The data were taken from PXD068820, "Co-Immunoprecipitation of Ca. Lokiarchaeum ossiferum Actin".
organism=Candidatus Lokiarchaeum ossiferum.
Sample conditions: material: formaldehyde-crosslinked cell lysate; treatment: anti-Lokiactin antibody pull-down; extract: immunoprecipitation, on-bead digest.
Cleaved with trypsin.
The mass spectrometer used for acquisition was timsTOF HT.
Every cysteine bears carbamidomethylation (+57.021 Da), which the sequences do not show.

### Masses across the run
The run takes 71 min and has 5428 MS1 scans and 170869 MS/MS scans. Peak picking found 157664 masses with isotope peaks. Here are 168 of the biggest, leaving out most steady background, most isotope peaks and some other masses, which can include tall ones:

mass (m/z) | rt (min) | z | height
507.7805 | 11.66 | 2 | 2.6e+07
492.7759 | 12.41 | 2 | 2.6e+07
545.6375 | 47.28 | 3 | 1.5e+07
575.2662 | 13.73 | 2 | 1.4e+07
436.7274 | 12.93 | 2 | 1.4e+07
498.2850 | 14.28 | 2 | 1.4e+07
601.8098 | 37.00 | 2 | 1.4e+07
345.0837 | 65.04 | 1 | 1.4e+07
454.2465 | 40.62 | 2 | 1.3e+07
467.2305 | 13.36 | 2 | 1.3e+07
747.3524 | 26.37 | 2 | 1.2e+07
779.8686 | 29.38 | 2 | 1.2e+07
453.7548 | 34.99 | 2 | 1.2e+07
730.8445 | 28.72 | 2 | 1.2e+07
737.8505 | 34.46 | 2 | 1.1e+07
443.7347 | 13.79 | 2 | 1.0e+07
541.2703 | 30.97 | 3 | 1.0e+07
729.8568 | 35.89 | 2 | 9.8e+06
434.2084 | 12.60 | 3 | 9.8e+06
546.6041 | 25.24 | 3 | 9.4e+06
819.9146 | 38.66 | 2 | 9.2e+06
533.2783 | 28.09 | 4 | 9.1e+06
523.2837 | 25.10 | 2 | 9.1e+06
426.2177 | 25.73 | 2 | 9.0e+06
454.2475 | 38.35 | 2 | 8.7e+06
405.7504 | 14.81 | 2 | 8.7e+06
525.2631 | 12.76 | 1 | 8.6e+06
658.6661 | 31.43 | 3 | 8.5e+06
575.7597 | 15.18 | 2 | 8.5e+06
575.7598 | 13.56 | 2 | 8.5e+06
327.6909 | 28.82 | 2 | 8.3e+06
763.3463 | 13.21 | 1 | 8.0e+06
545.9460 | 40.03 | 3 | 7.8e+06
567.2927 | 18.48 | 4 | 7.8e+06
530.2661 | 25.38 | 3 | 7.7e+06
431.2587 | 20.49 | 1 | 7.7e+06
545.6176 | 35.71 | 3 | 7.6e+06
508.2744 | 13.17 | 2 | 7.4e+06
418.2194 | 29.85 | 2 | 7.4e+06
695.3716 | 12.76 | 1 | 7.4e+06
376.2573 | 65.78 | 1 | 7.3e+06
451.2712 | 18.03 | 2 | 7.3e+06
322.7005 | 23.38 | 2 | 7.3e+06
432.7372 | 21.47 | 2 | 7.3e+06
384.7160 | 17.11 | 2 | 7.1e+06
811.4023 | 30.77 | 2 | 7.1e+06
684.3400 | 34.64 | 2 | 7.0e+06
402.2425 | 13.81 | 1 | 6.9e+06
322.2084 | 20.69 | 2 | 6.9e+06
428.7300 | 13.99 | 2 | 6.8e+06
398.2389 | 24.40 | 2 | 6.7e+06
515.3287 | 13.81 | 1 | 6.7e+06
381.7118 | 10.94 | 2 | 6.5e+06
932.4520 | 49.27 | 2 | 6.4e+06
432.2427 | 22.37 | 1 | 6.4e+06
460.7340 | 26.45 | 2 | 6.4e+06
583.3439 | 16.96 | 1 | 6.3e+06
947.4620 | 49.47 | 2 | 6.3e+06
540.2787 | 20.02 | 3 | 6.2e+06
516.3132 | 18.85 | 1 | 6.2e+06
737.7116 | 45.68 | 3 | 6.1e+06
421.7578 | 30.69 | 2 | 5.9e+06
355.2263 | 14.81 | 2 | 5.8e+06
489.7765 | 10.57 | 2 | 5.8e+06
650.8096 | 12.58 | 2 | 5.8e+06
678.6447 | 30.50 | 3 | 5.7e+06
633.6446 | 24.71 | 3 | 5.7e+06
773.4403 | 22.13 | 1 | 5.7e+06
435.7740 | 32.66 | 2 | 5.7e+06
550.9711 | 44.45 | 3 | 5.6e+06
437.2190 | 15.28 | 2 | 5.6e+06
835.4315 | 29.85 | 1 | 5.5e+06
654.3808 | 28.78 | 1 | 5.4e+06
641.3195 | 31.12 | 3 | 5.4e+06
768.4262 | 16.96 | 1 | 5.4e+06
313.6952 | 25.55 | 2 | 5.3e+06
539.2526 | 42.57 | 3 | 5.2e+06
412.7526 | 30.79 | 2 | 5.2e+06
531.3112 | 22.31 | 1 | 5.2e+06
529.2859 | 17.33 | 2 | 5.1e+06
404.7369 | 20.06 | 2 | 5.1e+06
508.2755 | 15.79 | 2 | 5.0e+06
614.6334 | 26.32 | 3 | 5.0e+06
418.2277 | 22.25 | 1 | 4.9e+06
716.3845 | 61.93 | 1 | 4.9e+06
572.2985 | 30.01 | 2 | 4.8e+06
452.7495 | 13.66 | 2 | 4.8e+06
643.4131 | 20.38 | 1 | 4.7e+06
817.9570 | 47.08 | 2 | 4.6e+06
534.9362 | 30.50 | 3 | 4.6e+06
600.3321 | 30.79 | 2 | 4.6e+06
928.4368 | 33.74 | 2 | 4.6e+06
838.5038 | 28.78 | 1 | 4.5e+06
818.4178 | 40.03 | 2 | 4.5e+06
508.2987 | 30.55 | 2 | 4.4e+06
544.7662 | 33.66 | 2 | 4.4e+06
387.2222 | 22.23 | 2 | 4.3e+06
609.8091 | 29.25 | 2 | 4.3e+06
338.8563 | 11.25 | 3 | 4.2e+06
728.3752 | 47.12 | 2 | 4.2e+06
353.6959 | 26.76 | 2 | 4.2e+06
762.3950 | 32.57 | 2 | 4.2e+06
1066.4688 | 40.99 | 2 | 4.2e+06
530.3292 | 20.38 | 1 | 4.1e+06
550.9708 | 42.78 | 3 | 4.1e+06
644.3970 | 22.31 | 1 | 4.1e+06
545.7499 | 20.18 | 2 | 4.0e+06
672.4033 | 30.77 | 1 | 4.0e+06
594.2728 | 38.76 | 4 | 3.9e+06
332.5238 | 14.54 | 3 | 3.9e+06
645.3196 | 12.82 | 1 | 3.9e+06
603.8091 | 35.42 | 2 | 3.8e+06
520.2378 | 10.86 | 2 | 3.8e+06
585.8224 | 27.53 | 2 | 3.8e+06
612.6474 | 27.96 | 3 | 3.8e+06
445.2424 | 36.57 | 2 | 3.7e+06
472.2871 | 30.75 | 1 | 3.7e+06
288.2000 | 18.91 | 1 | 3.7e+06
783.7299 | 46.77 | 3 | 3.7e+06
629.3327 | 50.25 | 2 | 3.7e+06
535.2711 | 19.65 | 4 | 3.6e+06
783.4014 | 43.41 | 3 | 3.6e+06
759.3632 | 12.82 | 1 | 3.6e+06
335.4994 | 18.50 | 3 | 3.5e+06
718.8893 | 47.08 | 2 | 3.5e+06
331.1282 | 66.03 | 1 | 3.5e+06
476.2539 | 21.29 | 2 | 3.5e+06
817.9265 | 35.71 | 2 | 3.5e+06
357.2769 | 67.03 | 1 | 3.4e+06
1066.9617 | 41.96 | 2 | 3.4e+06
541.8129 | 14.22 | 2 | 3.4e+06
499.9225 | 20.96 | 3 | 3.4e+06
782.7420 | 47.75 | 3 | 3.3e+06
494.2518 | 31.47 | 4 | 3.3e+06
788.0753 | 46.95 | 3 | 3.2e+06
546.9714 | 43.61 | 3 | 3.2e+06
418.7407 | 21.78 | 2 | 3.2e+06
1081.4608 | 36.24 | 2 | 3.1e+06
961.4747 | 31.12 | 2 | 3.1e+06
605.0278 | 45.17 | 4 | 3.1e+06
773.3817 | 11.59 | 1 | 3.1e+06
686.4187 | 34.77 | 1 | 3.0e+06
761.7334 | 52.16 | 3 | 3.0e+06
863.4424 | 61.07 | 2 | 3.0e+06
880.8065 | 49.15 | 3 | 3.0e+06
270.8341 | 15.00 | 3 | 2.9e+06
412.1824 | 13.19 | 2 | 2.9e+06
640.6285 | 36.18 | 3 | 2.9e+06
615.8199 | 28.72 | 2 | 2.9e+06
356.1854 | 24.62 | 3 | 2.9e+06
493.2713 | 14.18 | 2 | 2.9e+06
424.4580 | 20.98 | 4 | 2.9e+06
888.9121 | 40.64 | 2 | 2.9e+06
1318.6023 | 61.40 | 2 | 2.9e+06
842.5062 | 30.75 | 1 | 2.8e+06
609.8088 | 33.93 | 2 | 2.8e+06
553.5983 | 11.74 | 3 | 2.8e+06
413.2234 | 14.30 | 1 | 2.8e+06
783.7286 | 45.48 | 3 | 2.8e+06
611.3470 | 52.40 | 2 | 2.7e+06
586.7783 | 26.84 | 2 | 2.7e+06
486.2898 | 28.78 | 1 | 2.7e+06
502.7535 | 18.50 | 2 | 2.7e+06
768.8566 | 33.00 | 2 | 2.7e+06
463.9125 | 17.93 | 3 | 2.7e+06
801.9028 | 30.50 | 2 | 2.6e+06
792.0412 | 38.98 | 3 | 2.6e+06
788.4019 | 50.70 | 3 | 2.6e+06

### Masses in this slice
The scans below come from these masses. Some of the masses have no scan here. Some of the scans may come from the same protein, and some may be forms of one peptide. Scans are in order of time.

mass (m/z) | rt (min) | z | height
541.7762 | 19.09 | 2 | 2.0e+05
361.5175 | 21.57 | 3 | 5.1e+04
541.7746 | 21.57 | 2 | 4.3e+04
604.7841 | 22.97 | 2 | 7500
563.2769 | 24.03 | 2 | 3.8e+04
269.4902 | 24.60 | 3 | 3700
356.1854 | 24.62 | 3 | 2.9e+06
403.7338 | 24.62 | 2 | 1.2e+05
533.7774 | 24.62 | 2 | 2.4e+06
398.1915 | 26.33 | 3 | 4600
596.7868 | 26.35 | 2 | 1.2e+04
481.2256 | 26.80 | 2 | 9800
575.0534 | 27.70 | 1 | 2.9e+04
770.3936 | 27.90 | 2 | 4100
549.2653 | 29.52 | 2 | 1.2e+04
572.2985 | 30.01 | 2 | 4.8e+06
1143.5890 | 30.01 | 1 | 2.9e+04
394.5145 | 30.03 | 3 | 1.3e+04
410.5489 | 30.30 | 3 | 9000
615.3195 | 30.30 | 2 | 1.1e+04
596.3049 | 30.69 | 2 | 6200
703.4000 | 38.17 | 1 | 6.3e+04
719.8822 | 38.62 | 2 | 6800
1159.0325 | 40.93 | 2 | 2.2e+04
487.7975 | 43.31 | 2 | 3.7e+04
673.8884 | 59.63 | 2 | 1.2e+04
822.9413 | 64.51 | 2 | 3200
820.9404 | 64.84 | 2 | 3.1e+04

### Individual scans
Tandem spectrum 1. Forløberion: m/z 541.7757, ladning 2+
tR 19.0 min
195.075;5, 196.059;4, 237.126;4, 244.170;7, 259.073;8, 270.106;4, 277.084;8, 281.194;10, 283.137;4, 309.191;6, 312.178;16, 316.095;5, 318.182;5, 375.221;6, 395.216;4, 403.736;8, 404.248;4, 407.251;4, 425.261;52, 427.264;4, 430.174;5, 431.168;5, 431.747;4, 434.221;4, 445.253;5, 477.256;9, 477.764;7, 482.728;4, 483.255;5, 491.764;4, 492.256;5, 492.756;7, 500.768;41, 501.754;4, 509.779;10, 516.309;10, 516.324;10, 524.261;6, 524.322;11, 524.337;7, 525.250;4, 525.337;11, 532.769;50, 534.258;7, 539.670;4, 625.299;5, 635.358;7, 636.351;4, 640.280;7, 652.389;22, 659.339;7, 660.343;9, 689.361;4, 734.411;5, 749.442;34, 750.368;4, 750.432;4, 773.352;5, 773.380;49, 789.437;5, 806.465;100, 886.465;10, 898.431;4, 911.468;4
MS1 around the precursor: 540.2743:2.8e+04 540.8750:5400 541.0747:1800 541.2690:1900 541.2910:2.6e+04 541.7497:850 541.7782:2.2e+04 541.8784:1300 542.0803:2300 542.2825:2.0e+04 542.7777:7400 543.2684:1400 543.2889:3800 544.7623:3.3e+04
Peak labels: [(312.178, "y2"), (425.261, "y3"), (524.337, "y4"), (652.389, "y5"), (749.442, "y6"), (375.221, "y6++"), (806.465, "y7"), (403.736, "y7++"), (477.256, "y8++"), (277.084, "b2"), (407.251, "y3-H2O"), (635.358, "y5-NH3"), (318.182, "y5-NH3++"), (789.437, "y7-NH3"), (395.216, "y7-NH3++"), (445.253, "y8-CH4SO++"), (259.073, "b2-H2O"), (316.095, "b3-H2O"), (640.280, "b6-H2O"), (509.779, "parent-CH4SO++"), (532.769, "parent-H2O++"), (430.174, "internal M[Oxidation]GPQ")]
Possible peptides:
* EM[Oxidation]GPQVIHR (99%)
Protein: Actin, cytoplasmic 2 (NEF87_003313, A0ABY6HUK8)

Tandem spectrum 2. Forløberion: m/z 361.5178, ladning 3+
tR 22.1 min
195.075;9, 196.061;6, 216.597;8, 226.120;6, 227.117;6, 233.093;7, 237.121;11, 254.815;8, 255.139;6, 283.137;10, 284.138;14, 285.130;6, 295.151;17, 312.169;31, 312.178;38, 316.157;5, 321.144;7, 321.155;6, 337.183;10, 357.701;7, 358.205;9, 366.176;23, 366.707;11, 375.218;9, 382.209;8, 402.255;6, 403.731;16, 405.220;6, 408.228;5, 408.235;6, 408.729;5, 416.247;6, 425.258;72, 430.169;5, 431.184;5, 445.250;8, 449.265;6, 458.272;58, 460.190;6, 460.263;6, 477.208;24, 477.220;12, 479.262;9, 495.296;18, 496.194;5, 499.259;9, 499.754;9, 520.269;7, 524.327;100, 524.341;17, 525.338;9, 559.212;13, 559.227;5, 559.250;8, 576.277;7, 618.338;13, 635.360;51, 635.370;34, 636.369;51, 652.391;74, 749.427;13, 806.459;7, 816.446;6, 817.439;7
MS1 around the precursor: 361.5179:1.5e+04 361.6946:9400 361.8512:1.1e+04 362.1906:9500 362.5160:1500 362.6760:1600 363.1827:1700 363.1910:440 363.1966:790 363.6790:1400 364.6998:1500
The same neutral mass as scan 1, at another charge, but 3 min later. The peaks in common include scan 1's y2, y3, y4, y5, y6, y6++, y7 and y7++.
Peak labels: [(312.178, "y2"), (425.258, "y3"), (524.327, "y4"), (652.391, "y5"), (749.427, "y6"), (375.218, "y6++"), (806.459, "y7"), (403.731, "y7++"), (559.212, "b5"), (295.151, "y2-NH3"), (408.235, "y3-NH3"), (635.360, "y5-NH3"), (366.707, "y6-NH3++"), (283.137, "internal GPQ"), (430.169, "internal M[Oxidation]GPQ")]
Possible peptides:
* EM[Oxidation]GPQVIHR (99%)
Protein: Actin, cytoplasmic 2 (NEF87_003313, A0ABY6HUK8)

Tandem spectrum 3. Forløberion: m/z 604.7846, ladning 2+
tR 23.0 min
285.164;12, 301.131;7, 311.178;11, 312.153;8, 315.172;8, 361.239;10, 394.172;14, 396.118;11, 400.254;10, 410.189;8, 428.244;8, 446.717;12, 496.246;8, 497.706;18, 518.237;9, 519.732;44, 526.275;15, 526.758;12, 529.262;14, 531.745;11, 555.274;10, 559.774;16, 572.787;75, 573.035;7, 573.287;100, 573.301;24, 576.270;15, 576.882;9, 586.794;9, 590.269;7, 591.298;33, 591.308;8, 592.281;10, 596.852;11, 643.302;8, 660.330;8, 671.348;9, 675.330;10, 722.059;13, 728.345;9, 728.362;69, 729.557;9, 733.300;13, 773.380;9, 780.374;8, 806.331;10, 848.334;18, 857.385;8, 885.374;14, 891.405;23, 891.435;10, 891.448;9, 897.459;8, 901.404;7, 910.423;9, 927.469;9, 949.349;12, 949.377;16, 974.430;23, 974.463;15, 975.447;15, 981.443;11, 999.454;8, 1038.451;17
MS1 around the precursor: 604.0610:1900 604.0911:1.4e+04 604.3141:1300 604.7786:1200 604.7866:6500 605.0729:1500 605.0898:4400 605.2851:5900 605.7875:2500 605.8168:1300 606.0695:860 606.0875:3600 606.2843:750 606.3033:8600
Peak labels: [(361.239, "y3"), (591.298, "y5"), (728.362, "y6"), (891.435, "y7"), (1038.451, "y8"), (519.732, "y8++"), (576.270, "y9++"), (733.300, "b6"), (848.334, "b7"), (949.377, "b8"), (573.287, "y5-H2O"), (974.463, "y8-CH4SO"), (885.374, "b8-CH4SO"), (572.787, "parent-CH4SO++")]
Possible peptides:
* GIM[Oxidation]YHDDTIK (60%)
* GIM[Oxidation]YHDESIK (35%)
The fragments do not clearly separate these candidates.
Protein: Solute-binding protein family 5 domain-containing protein (NEF87_000722, A0ABY6HPX9), if the peptide is right

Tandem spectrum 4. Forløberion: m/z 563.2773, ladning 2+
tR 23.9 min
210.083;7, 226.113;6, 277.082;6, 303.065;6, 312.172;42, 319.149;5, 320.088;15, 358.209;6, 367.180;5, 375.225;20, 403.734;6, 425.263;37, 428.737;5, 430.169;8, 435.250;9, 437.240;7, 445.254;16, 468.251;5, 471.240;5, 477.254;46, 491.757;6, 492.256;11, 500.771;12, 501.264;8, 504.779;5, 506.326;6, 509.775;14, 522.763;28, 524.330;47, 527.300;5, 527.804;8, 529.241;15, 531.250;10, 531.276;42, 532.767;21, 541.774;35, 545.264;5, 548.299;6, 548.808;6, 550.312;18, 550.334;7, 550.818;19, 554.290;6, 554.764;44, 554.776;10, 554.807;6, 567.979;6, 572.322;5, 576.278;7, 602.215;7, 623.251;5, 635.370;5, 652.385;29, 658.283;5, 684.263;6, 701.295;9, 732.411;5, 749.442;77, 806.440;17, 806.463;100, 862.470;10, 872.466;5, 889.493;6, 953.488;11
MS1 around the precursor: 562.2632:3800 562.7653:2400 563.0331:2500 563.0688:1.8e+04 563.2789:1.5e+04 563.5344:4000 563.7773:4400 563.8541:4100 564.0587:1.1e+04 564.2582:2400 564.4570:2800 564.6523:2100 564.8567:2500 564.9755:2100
Against scan 1, this peptide measures about 43.00 Da heavier. The peaks in common include that scan's y3, y4, y5, y6, y6++, y7, y7++ and y8++. Moved by the same mass: that scan's b2 to 320.088.
Peak labels: [(425.263, "y3"), (524.330, "y4"), (652.385, "y5"), (749.442, "y6"), (375.225, "y6++"), (806.463, "y7"), (403.734, "y7++"), (953.488, "y8"), (477.254, "y8++"), (320.088, "b2"), (602.215, "b5"), (701.295, "b6"), (635.370, "y5-NH3"), (732.411, "y6-NH3"), (445.254, "y8-CH4SO++"), (684.263, "b6-NH3"), (531.276, "parent-CH4SO++"), (554.764, "parent-NH3++")]
Possible peptides:
* [Carbamyl]-EM[Oxidation]GPQVIHR (90%)
Protein: Actin, cytoplasmic 2 (NEF87_003313, A0ABY6HUK8)

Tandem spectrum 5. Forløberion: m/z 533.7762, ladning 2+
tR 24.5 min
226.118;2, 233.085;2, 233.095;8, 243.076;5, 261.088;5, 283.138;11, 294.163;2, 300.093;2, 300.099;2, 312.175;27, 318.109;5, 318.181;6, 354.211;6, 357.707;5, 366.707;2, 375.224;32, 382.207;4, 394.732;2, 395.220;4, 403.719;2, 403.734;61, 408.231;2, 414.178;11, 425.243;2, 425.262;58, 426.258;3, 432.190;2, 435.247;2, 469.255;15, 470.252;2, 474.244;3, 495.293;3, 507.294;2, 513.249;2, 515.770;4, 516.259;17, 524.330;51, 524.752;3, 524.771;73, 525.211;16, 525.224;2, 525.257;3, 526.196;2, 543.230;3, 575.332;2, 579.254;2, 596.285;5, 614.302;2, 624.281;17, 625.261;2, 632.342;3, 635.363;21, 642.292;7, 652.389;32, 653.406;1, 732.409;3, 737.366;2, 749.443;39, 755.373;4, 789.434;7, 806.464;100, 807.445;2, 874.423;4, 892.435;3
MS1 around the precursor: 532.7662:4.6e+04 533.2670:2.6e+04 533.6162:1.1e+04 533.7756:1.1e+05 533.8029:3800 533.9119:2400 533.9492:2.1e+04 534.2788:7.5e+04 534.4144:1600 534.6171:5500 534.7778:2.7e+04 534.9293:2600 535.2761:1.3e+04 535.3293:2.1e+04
Compared with scan 2, this peptide measures about 15.99 Da lighter. Shared peaks include that scan's y2, y3, y4, y5, y6, y6++, y7 and y7++. Moved by the same mass: scan 2's b5 to 543.230.
Peak labels: [(312.175, "y2"), (425.262, "y3"), (524.330, "y4"), (652.389, "y5"), (749.443, "y6"), (375.224, "y6++"), (806.464, "y7"), (403.734, "y7++"), (469.255, "y8++"), (261.088, "b2"), (318.109, "b3"), (543.230, "b5"), (642.292, "b6"), (755.373, "b7"), (892.435, "b8"), (408.231, "y3-NH3"), (635.363, "y5-NH3"), (318.181, "y5-NH3++"), (732.409, "y6-NH3"), (366.707, "y6-NH3++"), (789.434, "y7-NH3"), (395.220, "y7-NH3++"), (243.076, "b2-H2O"), (300.099, "b3-H2O"), (525.211, "b5-H2O"), (526.196, "b5-NH3"), (624.281, "b6-H2O"), (625.261, "b6-NH3"), (737.366, "b7-H2O"), (874.423, "b8-H2O"), (233.095, "a2"), (524.771, "parent-H2O++"), (525.257, "parent-NH3++"), (226.118, "internal PQ"), (283.138, "internal GPQ"), (382.207, "internal GPQV"), (414.178, "internal MGPQ"), (575.332, "internal PQVIH")]
Possible peptides:
* EMGPQVIHR (99%)
Protein: Actin, cytoplasmic 2 (NEF87_003313, A0ABY6HUK8)

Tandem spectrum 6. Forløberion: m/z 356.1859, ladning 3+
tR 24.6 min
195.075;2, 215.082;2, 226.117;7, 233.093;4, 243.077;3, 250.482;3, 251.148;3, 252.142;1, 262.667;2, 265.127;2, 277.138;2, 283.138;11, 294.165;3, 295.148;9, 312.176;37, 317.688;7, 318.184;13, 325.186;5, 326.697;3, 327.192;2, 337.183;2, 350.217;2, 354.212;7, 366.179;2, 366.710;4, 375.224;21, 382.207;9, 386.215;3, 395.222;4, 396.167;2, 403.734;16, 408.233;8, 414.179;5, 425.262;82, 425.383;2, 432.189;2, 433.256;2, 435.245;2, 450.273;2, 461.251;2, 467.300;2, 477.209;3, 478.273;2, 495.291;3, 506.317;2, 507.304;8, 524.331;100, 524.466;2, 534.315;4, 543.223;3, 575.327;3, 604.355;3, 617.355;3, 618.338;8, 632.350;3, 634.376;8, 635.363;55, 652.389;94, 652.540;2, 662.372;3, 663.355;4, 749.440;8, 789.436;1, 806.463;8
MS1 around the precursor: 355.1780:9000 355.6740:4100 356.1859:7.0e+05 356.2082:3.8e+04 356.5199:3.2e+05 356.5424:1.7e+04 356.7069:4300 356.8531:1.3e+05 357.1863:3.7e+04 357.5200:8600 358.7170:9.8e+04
Same neutral mass as scan 5, at another charge and at about the same time. Shared peaks include scan 5's y2, y3, y4, y5, y6, y6++, y7 and y7++.
Peak labels: [(312.176, "y2"), (425.262, "y3"), (524.331, "y4"), (262.667, "y4++"), (652.389, "y5"), (326.697, "y5++"), (749.440, "y6"), (375.224, "y6++"), (806.463, "y7"), (403.734, "y7++"), (543.223, "b5"), (294.165, "y2-H2O"), (295.148, "y2-NH3"), (408.233, "y3-NH3"), (506.317, "y4-H2O"), (507.304, "y4-NH3"), (635.363, "y5-NH3"), (318.184, "y5-NH3++"), (366.710, "y6-NH3++"), (789.436, "y7-NH3"), (395.222, "y7-NH3++"), (243.077, "b2-H2O"), (233.093, "a2"), (226.117, "internal PQ"), (251.148, "internal IH"), (283.138, "internal GPQ"), (325.186, "internal PQV"), (350.217, "internal VIH"), (382.207, "internal GPQV"), (414.179, "internal MGPQ"), (478.273, "internal QVIH"), (575.327, "internal PQVIH")]
Possible peptides:
* EMGPQVIHR (99%)
Protein: Actin, cytoplasmic 2 (NEF87_003313, A0ABY6HUK8)

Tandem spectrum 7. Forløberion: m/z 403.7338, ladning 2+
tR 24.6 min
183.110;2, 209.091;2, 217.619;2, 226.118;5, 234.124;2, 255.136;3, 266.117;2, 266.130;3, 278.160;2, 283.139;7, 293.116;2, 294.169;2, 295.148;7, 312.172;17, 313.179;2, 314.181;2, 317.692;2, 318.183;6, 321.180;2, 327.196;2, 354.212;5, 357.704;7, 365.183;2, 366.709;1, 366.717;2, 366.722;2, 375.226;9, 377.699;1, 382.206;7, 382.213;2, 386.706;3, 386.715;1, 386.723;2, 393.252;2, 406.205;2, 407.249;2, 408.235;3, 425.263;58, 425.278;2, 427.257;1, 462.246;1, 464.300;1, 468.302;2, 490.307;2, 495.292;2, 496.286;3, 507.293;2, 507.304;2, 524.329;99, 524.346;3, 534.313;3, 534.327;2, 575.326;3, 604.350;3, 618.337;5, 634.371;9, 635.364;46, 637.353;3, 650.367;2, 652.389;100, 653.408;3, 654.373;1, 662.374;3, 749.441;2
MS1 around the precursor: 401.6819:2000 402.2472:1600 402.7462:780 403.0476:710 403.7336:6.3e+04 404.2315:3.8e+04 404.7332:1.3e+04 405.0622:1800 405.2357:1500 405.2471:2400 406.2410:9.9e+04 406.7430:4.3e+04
Relative to scan 6, this peptide measures about 260.08 Da lighter. The two peak together, so the shorter may have broken off the longer in the ion source. The peaks in common include scan 6's y2, y3, y4, y5, y6 and y6++. Moved by the same mass: that scan's b5 to 283.139 (b3 here).
Peak labels: [(312.172, "y2"), (425.263, "y3"), (524.329, "y4"), (652.389, "y5"), (749.441, "y6"), (375.226, "y6++"), (283.139, "b3"), (382.206, "b4"), (495.292, "b5"), (294.169, "y2-H2O"), (295.148, "y2-NH3"), (407.249, "y3-H2O"), (408.235, "y3-NH3"), (507.304, "y4-NH3"), (635.364, "y5-NH3"), (318.183, "y5-NH3++"), (366.709, "y6-NH3++"), (266.117, "b3-NH3"), (365.183, "b4-NH3"), (354.212, "a4"), (226.118, "internal PQ"), (575.326, "internal PQVIH")]
Possible peptides:
* GPQVIHR (99%)
Protein: Actin, cytoplasmic 2 (NEF87_003313, A0ABY6HUK8)

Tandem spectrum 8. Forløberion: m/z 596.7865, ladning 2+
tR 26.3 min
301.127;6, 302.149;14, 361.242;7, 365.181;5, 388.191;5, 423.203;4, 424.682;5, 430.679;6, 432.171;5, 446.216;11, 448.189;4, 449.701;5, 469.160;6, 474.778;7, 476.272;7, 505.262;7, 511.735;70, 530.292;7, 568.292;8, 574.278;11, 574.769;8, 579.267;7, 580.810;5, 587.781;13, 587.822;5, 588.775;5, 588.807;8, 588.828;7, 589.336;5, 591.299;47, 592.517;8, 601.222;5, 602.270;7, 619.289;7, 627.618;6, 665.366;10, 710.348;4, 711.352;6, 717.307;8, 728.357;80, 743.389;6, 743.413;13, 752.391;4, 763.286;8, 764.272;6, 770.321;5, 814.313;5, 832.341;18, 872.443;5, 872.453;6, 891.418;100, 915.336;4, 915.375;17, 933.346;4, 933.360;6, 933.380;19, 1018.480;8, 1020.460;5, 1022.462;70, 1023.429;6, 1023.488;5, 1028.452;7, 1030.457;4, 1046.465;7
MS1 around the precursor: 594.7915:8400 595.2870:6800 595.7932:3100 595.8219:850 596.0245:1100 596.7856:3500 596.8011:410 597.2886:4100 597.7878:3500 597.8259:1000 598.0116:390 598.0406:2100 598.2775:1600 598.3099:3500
Peak labels: [(361.242, "y3"), (476.272, "y4"), (591.299, "y5"), (728.357, "y6"), (891.418, "y7"), (446.216, "y7++"), (1022.462, "y8"), (511.735, "y8++"), (302.149, "b3"), (602.270, "b5"), (717.307, "b6"), (832.341, "b7"), (933.380, "b8"), (1046.465, "b9"), (574.278, "y5-NH3"), (710.348, "y6-H2O"), (814.313, "b7-H2O"), (915.375, "b8-H2O"), (1028.452, "b9-H2O"), (587.781, "parent-H2O++"), (432.171, "internal MYH")]
Possible peptides:
* GIMYHDDTIK (98%)
Protein: Solute-binding protein family 5 domain-containing protein (NEF87_000722, A0ABY6HPX9)

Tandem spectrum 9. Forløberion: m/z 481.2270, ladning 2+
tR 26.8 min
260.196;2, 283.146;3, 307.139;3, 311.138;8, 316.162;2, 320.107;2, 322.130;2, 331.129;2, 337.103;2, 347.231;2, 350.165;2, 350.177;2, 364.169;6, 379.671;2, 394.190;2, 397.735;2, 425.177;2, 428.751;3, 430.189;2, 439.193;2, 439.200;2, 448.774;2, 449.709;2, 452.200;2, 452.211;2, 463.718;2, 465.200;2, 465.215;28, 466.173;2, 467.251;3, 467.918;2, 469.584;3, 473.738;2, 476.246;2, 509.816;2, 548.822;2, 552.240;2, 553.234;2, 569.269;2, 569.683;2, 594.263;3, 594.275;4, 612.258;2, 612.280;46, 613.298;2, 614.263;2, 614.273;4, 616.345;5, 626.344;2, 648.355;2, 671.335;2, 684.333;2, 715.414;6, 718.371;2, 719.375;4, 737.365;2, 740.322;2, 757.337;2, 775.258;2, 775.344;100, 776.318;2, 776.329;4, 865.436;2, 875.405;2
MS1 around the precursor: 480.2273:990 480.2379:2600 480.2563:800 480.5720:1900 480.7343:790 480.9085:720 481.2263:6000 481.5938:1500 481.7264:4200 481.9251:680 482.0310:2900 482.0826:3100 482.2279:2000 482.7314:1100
Peak labels: [(307.139, "y2"), (364.169, "y3"), (465.215, "y4"), (612.280, "y5"), (775.344, "y6"), (350.165, "b3"), (594.275, "y5-H2O"), (757.337, "y6-H2O"), (283.146, "internal YF-CO"), (311.138, "internal YF"), (466.173, "internal FTGC")]
Possible peptides:
* SVYFTGCK (99%)
Protein: Solute-binding protein family 5 domain-containing protein (NEF87_000722, A0ABY6HPX9)

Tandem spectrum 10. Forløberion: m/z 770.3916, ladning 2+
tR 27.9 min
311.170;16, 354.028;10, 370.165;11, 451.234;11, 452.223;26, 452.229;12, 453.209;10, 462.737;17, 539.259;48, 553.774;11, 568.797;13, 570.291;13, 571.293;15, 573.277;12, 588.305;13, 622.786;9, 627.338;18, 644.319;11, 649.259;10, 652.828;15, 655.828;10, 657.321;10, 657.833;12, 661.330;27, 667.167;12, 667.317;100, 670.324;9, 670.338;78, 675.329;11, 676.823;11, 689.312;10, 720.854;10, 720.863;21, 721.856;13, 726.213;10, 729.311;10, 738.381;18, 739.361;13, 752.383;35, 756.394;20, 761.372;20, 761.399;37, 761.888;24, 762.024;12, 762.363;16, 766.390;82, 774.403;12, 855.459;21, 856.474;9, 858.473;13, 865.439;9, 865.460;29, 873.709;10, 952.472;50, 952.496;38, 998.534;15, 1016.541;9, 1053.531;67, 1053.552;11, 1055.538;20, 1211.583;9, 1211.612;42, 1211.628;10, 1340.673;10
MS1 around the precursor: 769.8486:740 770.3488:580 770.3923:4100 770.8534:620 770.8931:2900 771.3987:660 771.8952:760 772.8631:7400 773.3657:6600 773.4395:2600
Peak labels: [(766.390, "y7"), (865.439, "y8"), (952.472, "y9"), (1053.531, "y10"), (588.305, "b6"), (675.329, "b7"), (774.403, "b8"), (570.291, "b6-H2O"), (657.321, "b7-H2O"), (756.394, "b8-H2O"), (761.372, "parent-H2O++"), (761.888, "parent-NH3++")]
Possible peptides:
* KETGATSVYIPSGMV (55%)
Protein: Uncharacterized protein (NEF87_004636, A0ABY6HYD1), if the peptide is right

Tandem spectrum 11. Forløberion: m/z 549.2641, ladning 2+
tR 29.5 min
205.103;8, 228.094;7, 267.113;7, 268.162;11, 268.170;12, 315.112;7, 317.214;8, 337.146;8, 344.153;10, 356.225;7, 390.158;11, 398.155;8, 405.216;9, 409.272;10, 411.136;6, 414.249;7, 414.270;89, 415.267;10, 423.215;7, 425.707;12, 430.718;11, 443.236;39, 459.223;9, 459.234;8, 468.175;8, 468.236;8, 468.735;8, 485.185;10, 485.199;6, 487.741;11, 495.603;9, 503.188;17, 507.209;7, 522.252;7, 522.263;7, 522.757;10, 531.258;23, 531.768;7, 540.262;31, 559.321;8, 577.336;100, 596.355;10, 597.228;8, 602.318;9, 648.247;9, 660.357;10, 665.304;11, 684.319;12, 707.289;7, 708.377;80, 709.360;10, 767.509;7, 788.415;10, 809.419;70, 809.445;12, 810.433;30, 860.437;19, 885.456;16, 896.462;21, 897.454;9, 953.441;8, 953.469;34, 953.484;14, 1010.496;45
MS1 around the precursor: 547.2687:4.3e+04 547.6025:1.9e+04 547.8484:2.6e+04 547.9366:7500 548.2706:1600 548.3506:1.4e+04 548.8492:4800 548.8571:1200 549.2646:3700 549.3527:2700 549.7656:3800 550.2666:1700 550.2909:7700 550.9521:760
Peak labels: [(317.214, "y3"), (414.270, "y4"), (577.336, "y5"), (708.377, "y6"), (809.419, "y7"), (405.216, "y7++"), (896.462, "y8"), (953.469, "y9"), (1010.496, "y10"), (390.158, "b5"), (468.236, "y9-H2O++"), (468.735, "y9-NH3++"), (503.188, "b6-H2O"), (540.262, "parent-H2O++")]
Possible peptides:
* SGGSTMYPGLK (99%)
Protein: Actin, cytoplasmic 2 (NEF87_003313, A0ABY6HUK8)

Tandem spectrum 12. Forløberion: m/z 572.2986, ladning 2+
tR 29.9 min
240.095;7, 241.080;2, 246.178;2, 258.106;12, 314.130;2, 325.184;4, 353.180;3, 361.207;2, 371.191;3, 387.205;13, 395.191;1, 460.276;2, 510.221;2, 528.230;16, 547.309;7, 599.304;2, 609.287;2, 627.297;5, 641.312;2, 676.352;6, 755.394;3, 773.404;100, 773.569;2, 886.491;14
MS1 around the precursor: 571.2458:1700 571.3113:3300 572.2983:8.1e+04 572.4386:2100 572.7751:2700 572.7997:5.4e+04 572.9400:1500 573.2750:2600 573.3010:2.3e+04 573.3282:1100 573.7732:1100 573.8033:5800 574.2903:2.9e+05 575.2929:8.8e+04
Peak labels: [(246.178, "y2"), (361.207, "y3"), (460.276, "y4"), (547.309, "y5"), (676.352, "y6"), (773.404, "y7"), (387.205, "y7++"), (886.491, "y8"), (258.106, "b2"), (371.191, "b3"), (755.394, "y7-H2O"), (240.095, "b2-H2O"), (241.080, "b2-NH3"), (353.180, "b3-H2O"), (528.230, "internal PESVD"), (627.297, "internal PESVDV")]
Possible peptides:
* EQIPESVDVK (99%)
Protein: Actin, cytoplasmic 2 (NEF87_003313, A0ABY6HUK8)

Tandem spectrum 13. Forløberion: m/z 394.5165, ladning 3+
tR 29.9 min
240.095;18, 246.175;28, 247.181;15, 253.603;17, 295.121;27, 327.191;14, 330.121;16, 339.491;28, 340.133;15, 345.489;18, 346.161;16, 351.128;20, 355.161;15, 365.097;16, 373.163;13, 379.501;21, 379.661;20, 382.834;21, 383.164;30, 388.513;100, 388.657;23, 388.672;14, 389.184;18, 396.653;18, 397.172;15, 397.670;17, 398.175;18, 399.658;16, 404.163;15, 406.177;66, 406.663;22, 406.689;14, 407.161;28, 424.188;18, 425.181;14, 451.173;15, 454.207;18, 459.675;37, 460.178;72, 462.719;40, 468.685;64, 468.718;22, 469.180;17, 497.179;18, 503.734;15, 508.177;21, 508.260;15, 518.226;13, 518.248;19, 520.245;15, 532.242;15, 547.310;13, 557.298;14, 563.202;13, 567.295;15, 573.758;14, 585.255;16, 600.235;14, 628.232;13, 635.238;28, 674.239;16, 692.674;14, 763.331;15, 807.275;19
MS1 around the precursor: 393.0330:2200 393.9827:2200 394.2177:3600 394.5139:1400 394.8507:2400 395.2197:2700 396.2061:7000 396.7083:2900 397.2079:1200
Peak labels: -
Possible peptides: no peptide assigned

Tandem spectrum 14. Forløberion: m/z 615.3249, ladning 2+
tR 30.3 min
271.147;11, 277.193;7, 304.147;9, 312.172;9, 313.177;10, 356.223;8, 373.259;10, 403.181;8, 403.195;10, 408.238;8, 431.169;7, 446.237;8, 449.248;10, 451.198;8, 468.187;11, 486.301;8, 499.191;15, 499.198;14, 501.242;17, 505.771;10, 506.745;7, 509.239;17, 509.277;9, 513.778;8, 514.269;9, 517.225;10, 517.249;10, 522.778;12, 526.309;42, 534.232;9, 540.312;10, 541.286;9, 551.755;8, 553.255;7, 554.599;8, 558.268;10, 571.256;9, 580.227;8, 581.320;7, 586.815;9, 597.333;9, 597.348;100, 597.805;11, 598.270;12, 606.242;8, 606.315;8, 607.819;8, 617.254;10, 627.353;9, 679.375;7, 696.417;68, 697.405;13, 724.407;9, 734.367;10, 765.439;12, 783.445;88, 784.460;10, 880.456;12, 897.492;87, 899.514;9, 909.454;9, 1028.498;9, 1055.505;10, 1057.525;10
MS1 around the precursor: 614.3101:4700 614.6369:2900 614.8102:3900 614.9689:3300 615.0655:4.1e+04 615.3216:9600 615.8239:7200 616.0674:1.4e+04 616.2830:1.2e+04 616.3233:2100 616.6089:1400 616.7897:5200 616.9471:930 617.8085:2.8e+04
Peak labels: [(312.172, "y2"), (526.309, "y4"), (597.348, "y5"), (696.417, "y6"), (783.445, "y7"), (897.492, "y8"), (449.248, "y8++"), (522.778, "y9++"), (586.815, "y11++"), (534.232, "b6"), (408.238, "y3-NH3"), (509.277, "y4-NH3"), (765.439, "y7-H2O"), (880.456, "y8-NH3"), (513.778, "y9-H2O++"), (514.269, "y9-NH3++"), (606.315, "parent-H2O++")]
Possible peptides:
* GGAFNSVATLHR (99%)
Protein: Large ribosomal subunit protein eL19 (rpl19e, A0ABY6HUR9)

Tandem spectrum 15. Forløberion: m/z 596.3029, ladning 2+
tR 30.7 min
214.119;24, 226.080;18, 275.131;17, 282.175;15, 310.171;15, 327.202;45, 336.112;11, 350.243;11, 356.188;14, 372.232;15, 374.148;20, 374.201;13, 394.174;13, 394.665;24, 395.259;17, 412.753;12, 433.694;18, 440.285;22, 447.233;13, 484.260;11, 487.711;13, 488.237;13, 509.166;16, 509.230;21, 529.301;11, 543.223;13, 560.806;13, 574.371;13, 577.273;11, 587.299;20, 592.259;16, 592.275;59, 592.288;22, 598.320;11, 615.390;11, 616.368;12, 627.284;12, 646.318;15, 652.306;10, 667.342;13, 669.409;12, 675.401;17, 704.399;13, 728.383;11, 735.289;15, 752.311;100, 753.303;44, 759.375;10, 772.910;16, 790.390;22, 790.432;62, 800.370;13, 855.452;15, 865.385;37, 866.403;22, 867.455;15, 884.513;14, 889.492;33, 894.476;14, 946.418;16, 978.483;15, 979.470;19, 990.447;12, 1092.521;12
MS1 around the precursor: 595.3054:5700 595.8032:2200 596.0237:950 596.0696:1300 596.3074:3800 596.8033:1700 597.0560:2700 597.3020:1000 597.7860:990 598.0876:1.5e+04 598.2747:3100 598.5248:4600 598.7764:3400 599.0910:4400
Peak labels: [(394.174, "y3"), (592.275, "y5"), (752.311, "y6"), (865.385, "y7"), (978.483, "y8"), (1092.521, "y9"), (214.119, "b2"), (327.202, "b3"), (440.285, "b4"), (735.289, "y6-NH3"), (310.171, "b3-NH3"), (587.299, "parent-H2O++"), (484.260, "internal IICP")]
Possible peptides:
* VNIICPTCSK (99%)
Protein: Uncharacterized protein (NEF87_004636, A0ABY6HYD1)

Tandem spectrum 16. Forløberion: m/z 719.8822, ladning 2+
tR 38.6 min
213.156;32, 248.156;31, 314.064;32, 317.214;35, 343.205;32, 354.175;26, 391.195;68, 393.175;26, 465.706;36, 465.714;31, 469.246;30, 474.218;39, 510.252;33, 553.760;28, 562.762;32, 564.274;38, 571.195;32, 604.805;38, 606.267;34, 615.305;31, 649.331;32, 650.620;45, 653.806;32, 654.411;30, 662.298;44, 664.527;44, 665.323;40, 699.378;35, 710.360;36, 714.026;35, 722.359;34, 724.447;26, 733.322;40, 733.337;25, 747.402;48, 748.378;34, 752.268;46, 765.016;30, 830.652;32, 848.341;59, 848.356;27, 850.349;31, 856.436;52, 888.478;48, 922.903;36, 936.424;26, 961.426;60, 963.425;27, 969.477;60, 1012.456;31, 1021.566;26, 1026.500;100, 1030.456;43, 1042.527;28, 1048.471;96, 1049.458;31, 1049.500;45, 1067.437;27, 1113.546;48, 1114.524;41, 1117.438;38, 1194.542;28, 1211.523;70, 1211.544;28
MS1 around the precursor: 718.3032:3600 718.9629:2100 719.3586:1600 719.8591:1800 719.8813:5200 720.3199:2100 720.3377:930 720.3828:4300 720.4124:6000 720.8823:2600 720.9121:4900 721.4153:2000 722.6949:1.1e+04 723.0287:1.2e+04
Peak labels: [(317.214, "y3"), (969.477, "y9"), (1026.500, "y10"), (1113.546, "y11"), (213.156, "b2"), (604.805, "y12-H2O++")]
Possible peptides:
* IVLSGGSTMYP[Oxidation]GLK (35%)
* IVLSGGSTM[Oxidation]YPGLK (30%)
These differ only in where the modification sits.
Protein: Actin, cytoplasmic 2 (NEF87_003313, A0ABY6HUK8), if the peptide is right

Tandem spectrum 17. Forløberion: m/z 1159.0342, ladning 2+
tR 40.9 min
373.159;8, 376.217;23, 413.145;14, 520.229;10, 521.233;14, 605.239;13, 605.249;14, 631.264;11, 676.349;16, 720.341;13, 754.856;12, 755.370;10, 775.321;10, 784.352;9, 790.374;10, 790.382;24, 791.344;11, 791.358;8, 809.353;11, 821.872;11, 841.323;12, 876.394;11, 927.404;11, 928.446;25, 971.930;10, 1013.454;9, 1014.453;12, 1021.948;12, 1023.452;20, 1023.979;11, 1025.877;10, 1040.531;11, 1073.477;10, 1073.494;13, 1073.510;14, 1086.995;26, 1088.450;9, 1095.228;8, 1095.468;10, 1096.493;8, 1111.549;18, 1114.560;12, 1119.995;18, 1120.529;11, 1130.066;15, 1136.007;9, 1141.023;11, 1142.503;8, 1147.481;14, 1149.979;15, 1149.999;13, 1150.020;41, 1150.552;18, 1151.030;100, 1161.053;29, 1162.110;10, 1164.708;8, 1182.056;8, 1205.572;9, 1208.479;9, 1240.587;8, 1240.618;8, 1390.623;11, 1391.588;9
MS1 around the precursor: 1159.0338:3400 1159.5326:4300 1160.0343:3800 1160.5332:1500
Peak labels: [(376.217, "y3"), (676.349, "y5"), (790.382, "y6"), (1040.531, "y8"), (1111.549, "y9"), (1240.618, "y10"), (754.856, "y12++"), (809.353, "b7"), (1390.623, "b12"), (1021.948, "b17++"), (605.239, "b5-H2O"), (791.344, "b7-H2O"), (1150.020, "parent-H2O++")]
Possible peptides:
* DVFTCSVMHEALHNHYTQK (99%)

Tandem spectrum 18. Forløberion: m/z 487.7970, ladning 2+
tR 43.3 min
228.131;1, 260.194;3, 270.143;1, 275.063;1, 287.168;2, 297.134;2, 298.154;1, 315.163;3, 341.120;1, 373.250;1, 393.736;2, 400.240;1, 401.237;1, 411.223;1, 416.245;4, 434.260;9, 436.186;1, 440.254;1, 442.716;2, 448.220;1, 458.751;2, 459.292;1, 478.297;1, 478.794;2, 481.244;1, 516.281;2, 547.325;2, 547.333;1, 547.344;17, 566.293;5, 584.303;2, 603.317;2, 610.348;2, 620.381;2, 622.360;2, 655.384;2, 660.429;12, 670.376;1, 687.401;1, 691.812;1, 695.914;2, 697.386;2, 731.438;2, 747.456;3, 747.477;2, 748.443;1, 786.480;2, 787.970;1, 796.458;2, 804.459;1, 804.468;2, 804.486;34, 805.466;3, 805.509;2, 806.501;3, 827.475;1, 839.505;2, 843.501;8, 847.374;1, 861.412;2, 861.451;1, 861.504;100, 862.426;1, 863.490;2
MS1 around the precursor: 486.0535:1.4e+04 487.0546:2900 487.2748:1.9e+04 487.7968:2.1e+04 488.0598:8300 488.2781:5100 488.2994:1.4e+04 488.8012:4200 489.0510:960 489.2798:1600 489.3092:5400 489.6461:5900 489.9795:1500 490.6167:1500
Peak labels: [(260.194, "y2"), (434.260, "y4"), (547.344, "y5"), (660.429, "y6"), (747.456, "y7"), (804.486, "y8"), (861.504, "y9"), (228.131, "b3"), (315.163, "b4"), (416.245, "y4-H2O"), (786.480, "y8-H2O"), (393.736, "y8-H2O++"), (843.501, "y9-H2O"), (610.348, "b7-H2O"), (697.386, "b8-H2O"), (287.168, "a4"), (478.794, "parent-H2O++"), (401.237, "internal SILS")]
Possible peptides:
* IGGSILSSLK (99%)
Protein: Actin, cytoplasmic 2 (NEF87_003313, A0ABY6HUK8)

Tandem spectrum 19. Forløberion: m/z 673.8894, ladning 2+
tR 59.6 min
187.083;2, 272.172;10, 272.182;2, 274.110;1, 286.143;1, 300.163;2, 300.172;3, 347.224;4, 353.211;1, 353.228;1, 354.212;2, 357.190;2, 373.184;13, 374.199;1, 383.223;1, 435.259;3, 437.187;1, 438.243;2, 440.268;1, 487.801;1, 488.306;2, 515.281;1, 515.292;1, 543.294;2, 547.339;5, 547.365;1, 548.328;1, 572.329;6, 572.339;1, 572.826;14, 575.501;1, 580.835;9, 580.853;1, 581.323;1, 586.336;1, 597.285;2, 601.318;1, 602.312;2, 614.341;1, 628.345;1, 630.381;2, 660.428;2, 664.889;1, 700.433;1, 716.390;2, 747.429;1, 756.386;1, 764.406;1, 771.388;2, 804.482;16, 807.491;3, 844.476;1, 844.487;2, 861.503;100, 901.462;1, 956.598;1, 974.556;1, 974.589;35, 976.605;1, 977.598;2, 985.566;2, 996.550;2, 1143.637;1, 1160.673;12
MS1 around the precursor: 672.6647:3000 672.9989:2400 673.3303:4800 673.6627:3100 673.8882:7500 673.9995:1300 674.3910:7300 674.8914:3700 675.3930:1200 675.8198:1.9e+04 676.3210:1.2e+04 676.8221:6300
Relative to scan 18, this peptide measures about 372.18 Da heavier. The peaks in common include scan 18's y5, y6, y8 and y9.
Peak labels: [(347.224, "y3"), (547.339, "y5"), (660.428, "y6"), (804.482, "y8"), (861.503, "y9"), (974.589, "y10"), (487.801, "y10++"), (1160.673, "y11"), (580.835, "y11++"), (630.381, "y12++"), (373.184, "b3"), (543.294, "b5"), (844.476, "y9-NH3"), (1143.637, "y11-NH3"), (572.329, "y11-NH3++"), (664.889, "parent-H2O++"), (300.172, "internal WI"), (357.190, "internal WIG"), (488.306, "y10++ isotope")]
Possible peptides:
* SVWIGGSILSSLK (99%)
Protein: Actin, cytoplasmic 2 (NEF87_003313, A0ABY6HUK8)

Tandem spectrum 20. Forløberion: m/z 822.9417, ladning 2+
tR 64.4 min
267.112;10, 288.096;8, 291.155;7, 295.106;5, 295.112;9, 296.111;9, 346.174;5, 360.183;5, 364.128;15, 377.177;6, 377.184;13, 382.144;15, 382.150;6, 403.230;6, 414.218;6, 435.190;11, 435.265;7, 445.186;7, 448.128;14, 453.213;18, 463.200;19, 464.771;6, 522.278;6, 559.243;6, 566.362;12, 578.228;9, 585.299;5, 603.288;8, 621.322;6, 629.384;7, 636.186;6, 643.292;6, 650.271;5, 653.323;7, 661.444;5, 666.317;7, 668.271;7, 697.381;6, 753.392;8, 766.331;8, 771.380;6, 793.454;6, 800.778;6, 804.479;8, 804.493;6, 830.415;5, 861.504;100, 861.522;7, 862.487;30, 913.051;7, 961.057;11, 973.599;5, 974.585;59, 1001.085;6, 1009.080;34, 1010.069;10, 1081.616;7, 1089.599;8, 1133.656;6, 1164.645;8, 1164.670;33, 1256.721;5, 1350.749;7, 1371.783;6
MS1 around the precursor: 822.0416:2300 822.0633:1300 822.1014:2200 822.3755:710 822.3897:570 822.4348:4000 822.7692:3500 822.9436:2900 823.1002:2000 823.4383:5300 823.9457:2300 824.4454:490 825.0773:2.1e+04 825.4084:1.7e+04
Peak labels: [(804.479, "y8"), (861.504, "y9"), (974.585, "y10"), (1164.670, "y11"), (1350.749, "y13"), (295.112, "b2"), (382.144, "b3"), (364.128, "b3-H2O"), (463.200, "b4-H2O"), (267.112, "a2"), (377.184, "internal SVW[Trp->Kynurenin]")]
Possible peptides:
* MYSVW[Trp->Kynurenin]IGGSILSSLK (40%)
Protein: Actin, cytoplasmic 2 (NEF87_003313, A0ABY6HUK8), if the peptide is right

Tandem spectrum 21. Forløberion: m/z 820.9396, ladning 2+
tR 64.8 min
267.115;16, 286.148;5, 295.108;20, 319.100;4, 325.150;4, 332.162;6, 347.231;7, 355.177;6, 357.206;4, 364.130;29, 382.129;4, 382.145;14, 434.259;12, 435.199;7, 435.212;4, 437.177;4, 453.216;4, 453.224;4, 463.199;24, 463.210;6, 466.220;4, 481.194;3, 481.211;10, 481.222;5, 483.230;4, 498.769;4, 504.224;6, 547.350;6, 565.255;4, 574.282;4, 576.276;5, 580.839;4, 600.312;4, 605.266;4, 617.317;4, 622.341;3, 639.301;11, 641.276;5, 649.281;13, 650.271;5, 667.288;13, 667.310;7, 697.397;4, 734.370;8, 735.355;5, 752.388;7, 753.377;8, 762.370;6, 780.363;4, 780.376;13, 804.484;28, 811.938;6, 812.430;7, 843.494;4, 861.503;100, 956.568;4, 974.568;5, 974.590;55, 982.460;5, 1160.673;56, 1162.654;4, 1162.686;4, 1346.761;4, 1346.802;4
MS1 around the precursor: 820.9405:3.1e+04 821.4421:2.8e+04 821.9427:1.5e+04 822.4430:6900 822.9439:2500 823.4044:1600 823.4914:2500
Against scan 19, the neutral mass is about 294.10 Da heavier. Recurring here: scan 19's y3, y5, y8, y9, y10, y11 and y11++. Shifted by that mass: scan 19's b3 to 667.288 (b5 here).
Peak labels: [(347.231, "y3"), (434.259, "y4"), (547.350, "y5"), (804.484, "y8"), (861.503, "y9"), (974.590, "y10"), (1160.673, "y11"), (580.839, "y11++"), (1346.761, "y13"), (295.108, "b2"), (382.145, "b3"), (481.211, "b4"), (667.288, "b5"), (780.376, "b6"), (843.494, "y9-H2O"), (956.568, "y10-H2O"), (364.130, "b3-H2O"), (463.199, "b4-H2O"), (649.281, "b5-H2O"), (762.370, "b6-H2O"), (267.115, "a2"), (453.216, "a4"), (639.301, "a5"), (811.938, "parent-H2O++"), (812.430, "parent-NH3++")]
Possible peptides:
* MYSVWIGGSILSSLK (99%)
Protein: Actin, cytoplasmic 2 (NEF87_003313, A0ABY6HUK8)

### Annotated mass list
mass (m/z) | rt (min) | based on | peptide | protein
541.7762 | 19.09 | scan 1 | EM[Oxidation]GPQVIHR | Actin, cytoplasmic 2 (A0ABY6HUK8)
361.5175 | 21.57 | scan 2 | EM[Oxidation]GPQVIHR | Actin, cytoplasmic 2 (A0ABY6HUK8)
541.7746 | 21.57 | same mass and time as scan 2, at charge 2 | EM[Oxidation]GPQVIHR | Actin, cytoplasmic 2 (A0ABY6HUK8)
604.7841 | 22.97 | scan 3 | GIM[Oxidation]YHDDTIK (uncertain) | Solute-binding protein family 5 domain-containing protein (A0ABY6HPX9), if the peptide is right
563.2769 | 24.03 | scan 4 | [Carbamyl]-EM[Oxidation]GPQVIHR | Actin, cytoplasmic 2 (A0ABY6HUK8)
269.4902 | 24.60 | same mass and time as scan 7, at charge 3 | GPQVIHR | Actin, cytoplasmic 2 (A0ABY6HUK8)
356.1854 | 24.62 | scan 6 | EMGPQVIHR | Actin, cytoplasmic 2 (A0ABY6HUK8)
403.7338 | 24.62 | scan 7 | GPQVIHR | Actin, cytoplasmic 2 (A0ABY6HUK8)
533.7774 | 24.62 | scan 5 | EMGPQVIHR | Actin, cytoplasmic 2 (A0ABY6HUK8)
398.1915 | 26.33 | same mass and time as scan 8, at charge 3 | GIMYHDDTIK | Solute-binding protein family 5 domain-containing protein (A0ABY6HPX9)
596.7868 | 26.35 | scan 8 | GIMYHDDTIK | Solute-binding protein family 5 domain-containing protein (A0ABY6HPX9)
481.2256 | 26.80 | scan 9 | SVYFTGCK | Solute-binding protein family 5 domain-containing protein (A0ABY6HPX9)
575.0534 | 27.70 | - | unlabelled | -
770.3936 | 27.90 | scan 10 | KETGATSVYIPSGMV (uncertain) | Uncharacterized protein (A0ABY6HYD1), if the peptide is right
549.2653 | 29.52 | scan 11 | SGGSTMYPGLK | Actin, cytoplasmic 2 (A0ABY6HUK8)
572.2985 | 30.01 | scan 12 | EQIPESVDVK | Actin, cytoplasmic 2 (A0ABY6HUK8)
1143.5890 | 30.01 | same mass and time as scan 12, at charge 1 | EQIPESVDVK | Actin, cytoplasmic 2 (A0ABY6HUK8)
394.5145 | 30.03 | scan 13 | unlabelled | -
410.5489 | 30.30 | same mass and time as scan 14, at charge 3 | GGAFNSVATLHR | rpl19e
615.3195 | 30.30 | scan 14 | GGAFNSVATLHR | rpl19e
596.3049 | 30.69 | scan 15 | VNIICPTCSK | Uncharacterized protein (A0ABY6HYD1)
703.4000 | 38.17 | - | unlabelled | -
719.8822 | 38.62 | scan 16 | IVLSGGSTMYP[Oxidation]GLK (only a guess) | Actin, cytoplasmic 2 (A0ABY6HUK8), if the peptide is right
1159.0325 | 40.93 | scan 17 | DVFTCSVMHEALHNHYTQK | -
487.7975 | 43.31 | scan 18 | IGGSILSSLK | Actin, cytoplasmic 2 (A0ABY6HUK8)
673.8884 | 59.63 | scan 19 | SVWIGGSILSSLK | Actin, cytoplasmic 2 (A0ABY6HUK8)
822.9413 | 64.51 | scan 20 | MYSVW[Trp->Kynurenin]IGGSILSSLK (only a guess) | Actin, cytoplasmic 2 (A0ABY6HUK8), if the peptide is right
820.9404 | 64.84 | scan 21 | MYSVWIGGSILSSLK | Actin, cytoplasmic 2 (A0ABY6HUK8)

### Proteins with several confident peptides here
- Scans 1, 2, 4, 5, 6, 7, 11, 12, 18, 19 and 21: 7 peptides of Actin, cytoplasmic 2 (NEF87_003313, A0ABY6HUK8). These scans cover residues 303-313, 322-331, 339-353 and 367-375 of its 377 residues. Scans 16 and 20 may belong here too.
- Scans 8 and 9: 2 peptides of Solute-binding protein family 5 domain-containing protein (NEF87_000722, A0ABY6HPX9). These scans cover residues 345-354 and 538-545 of its 596 residues. Scan 3 may belong here too.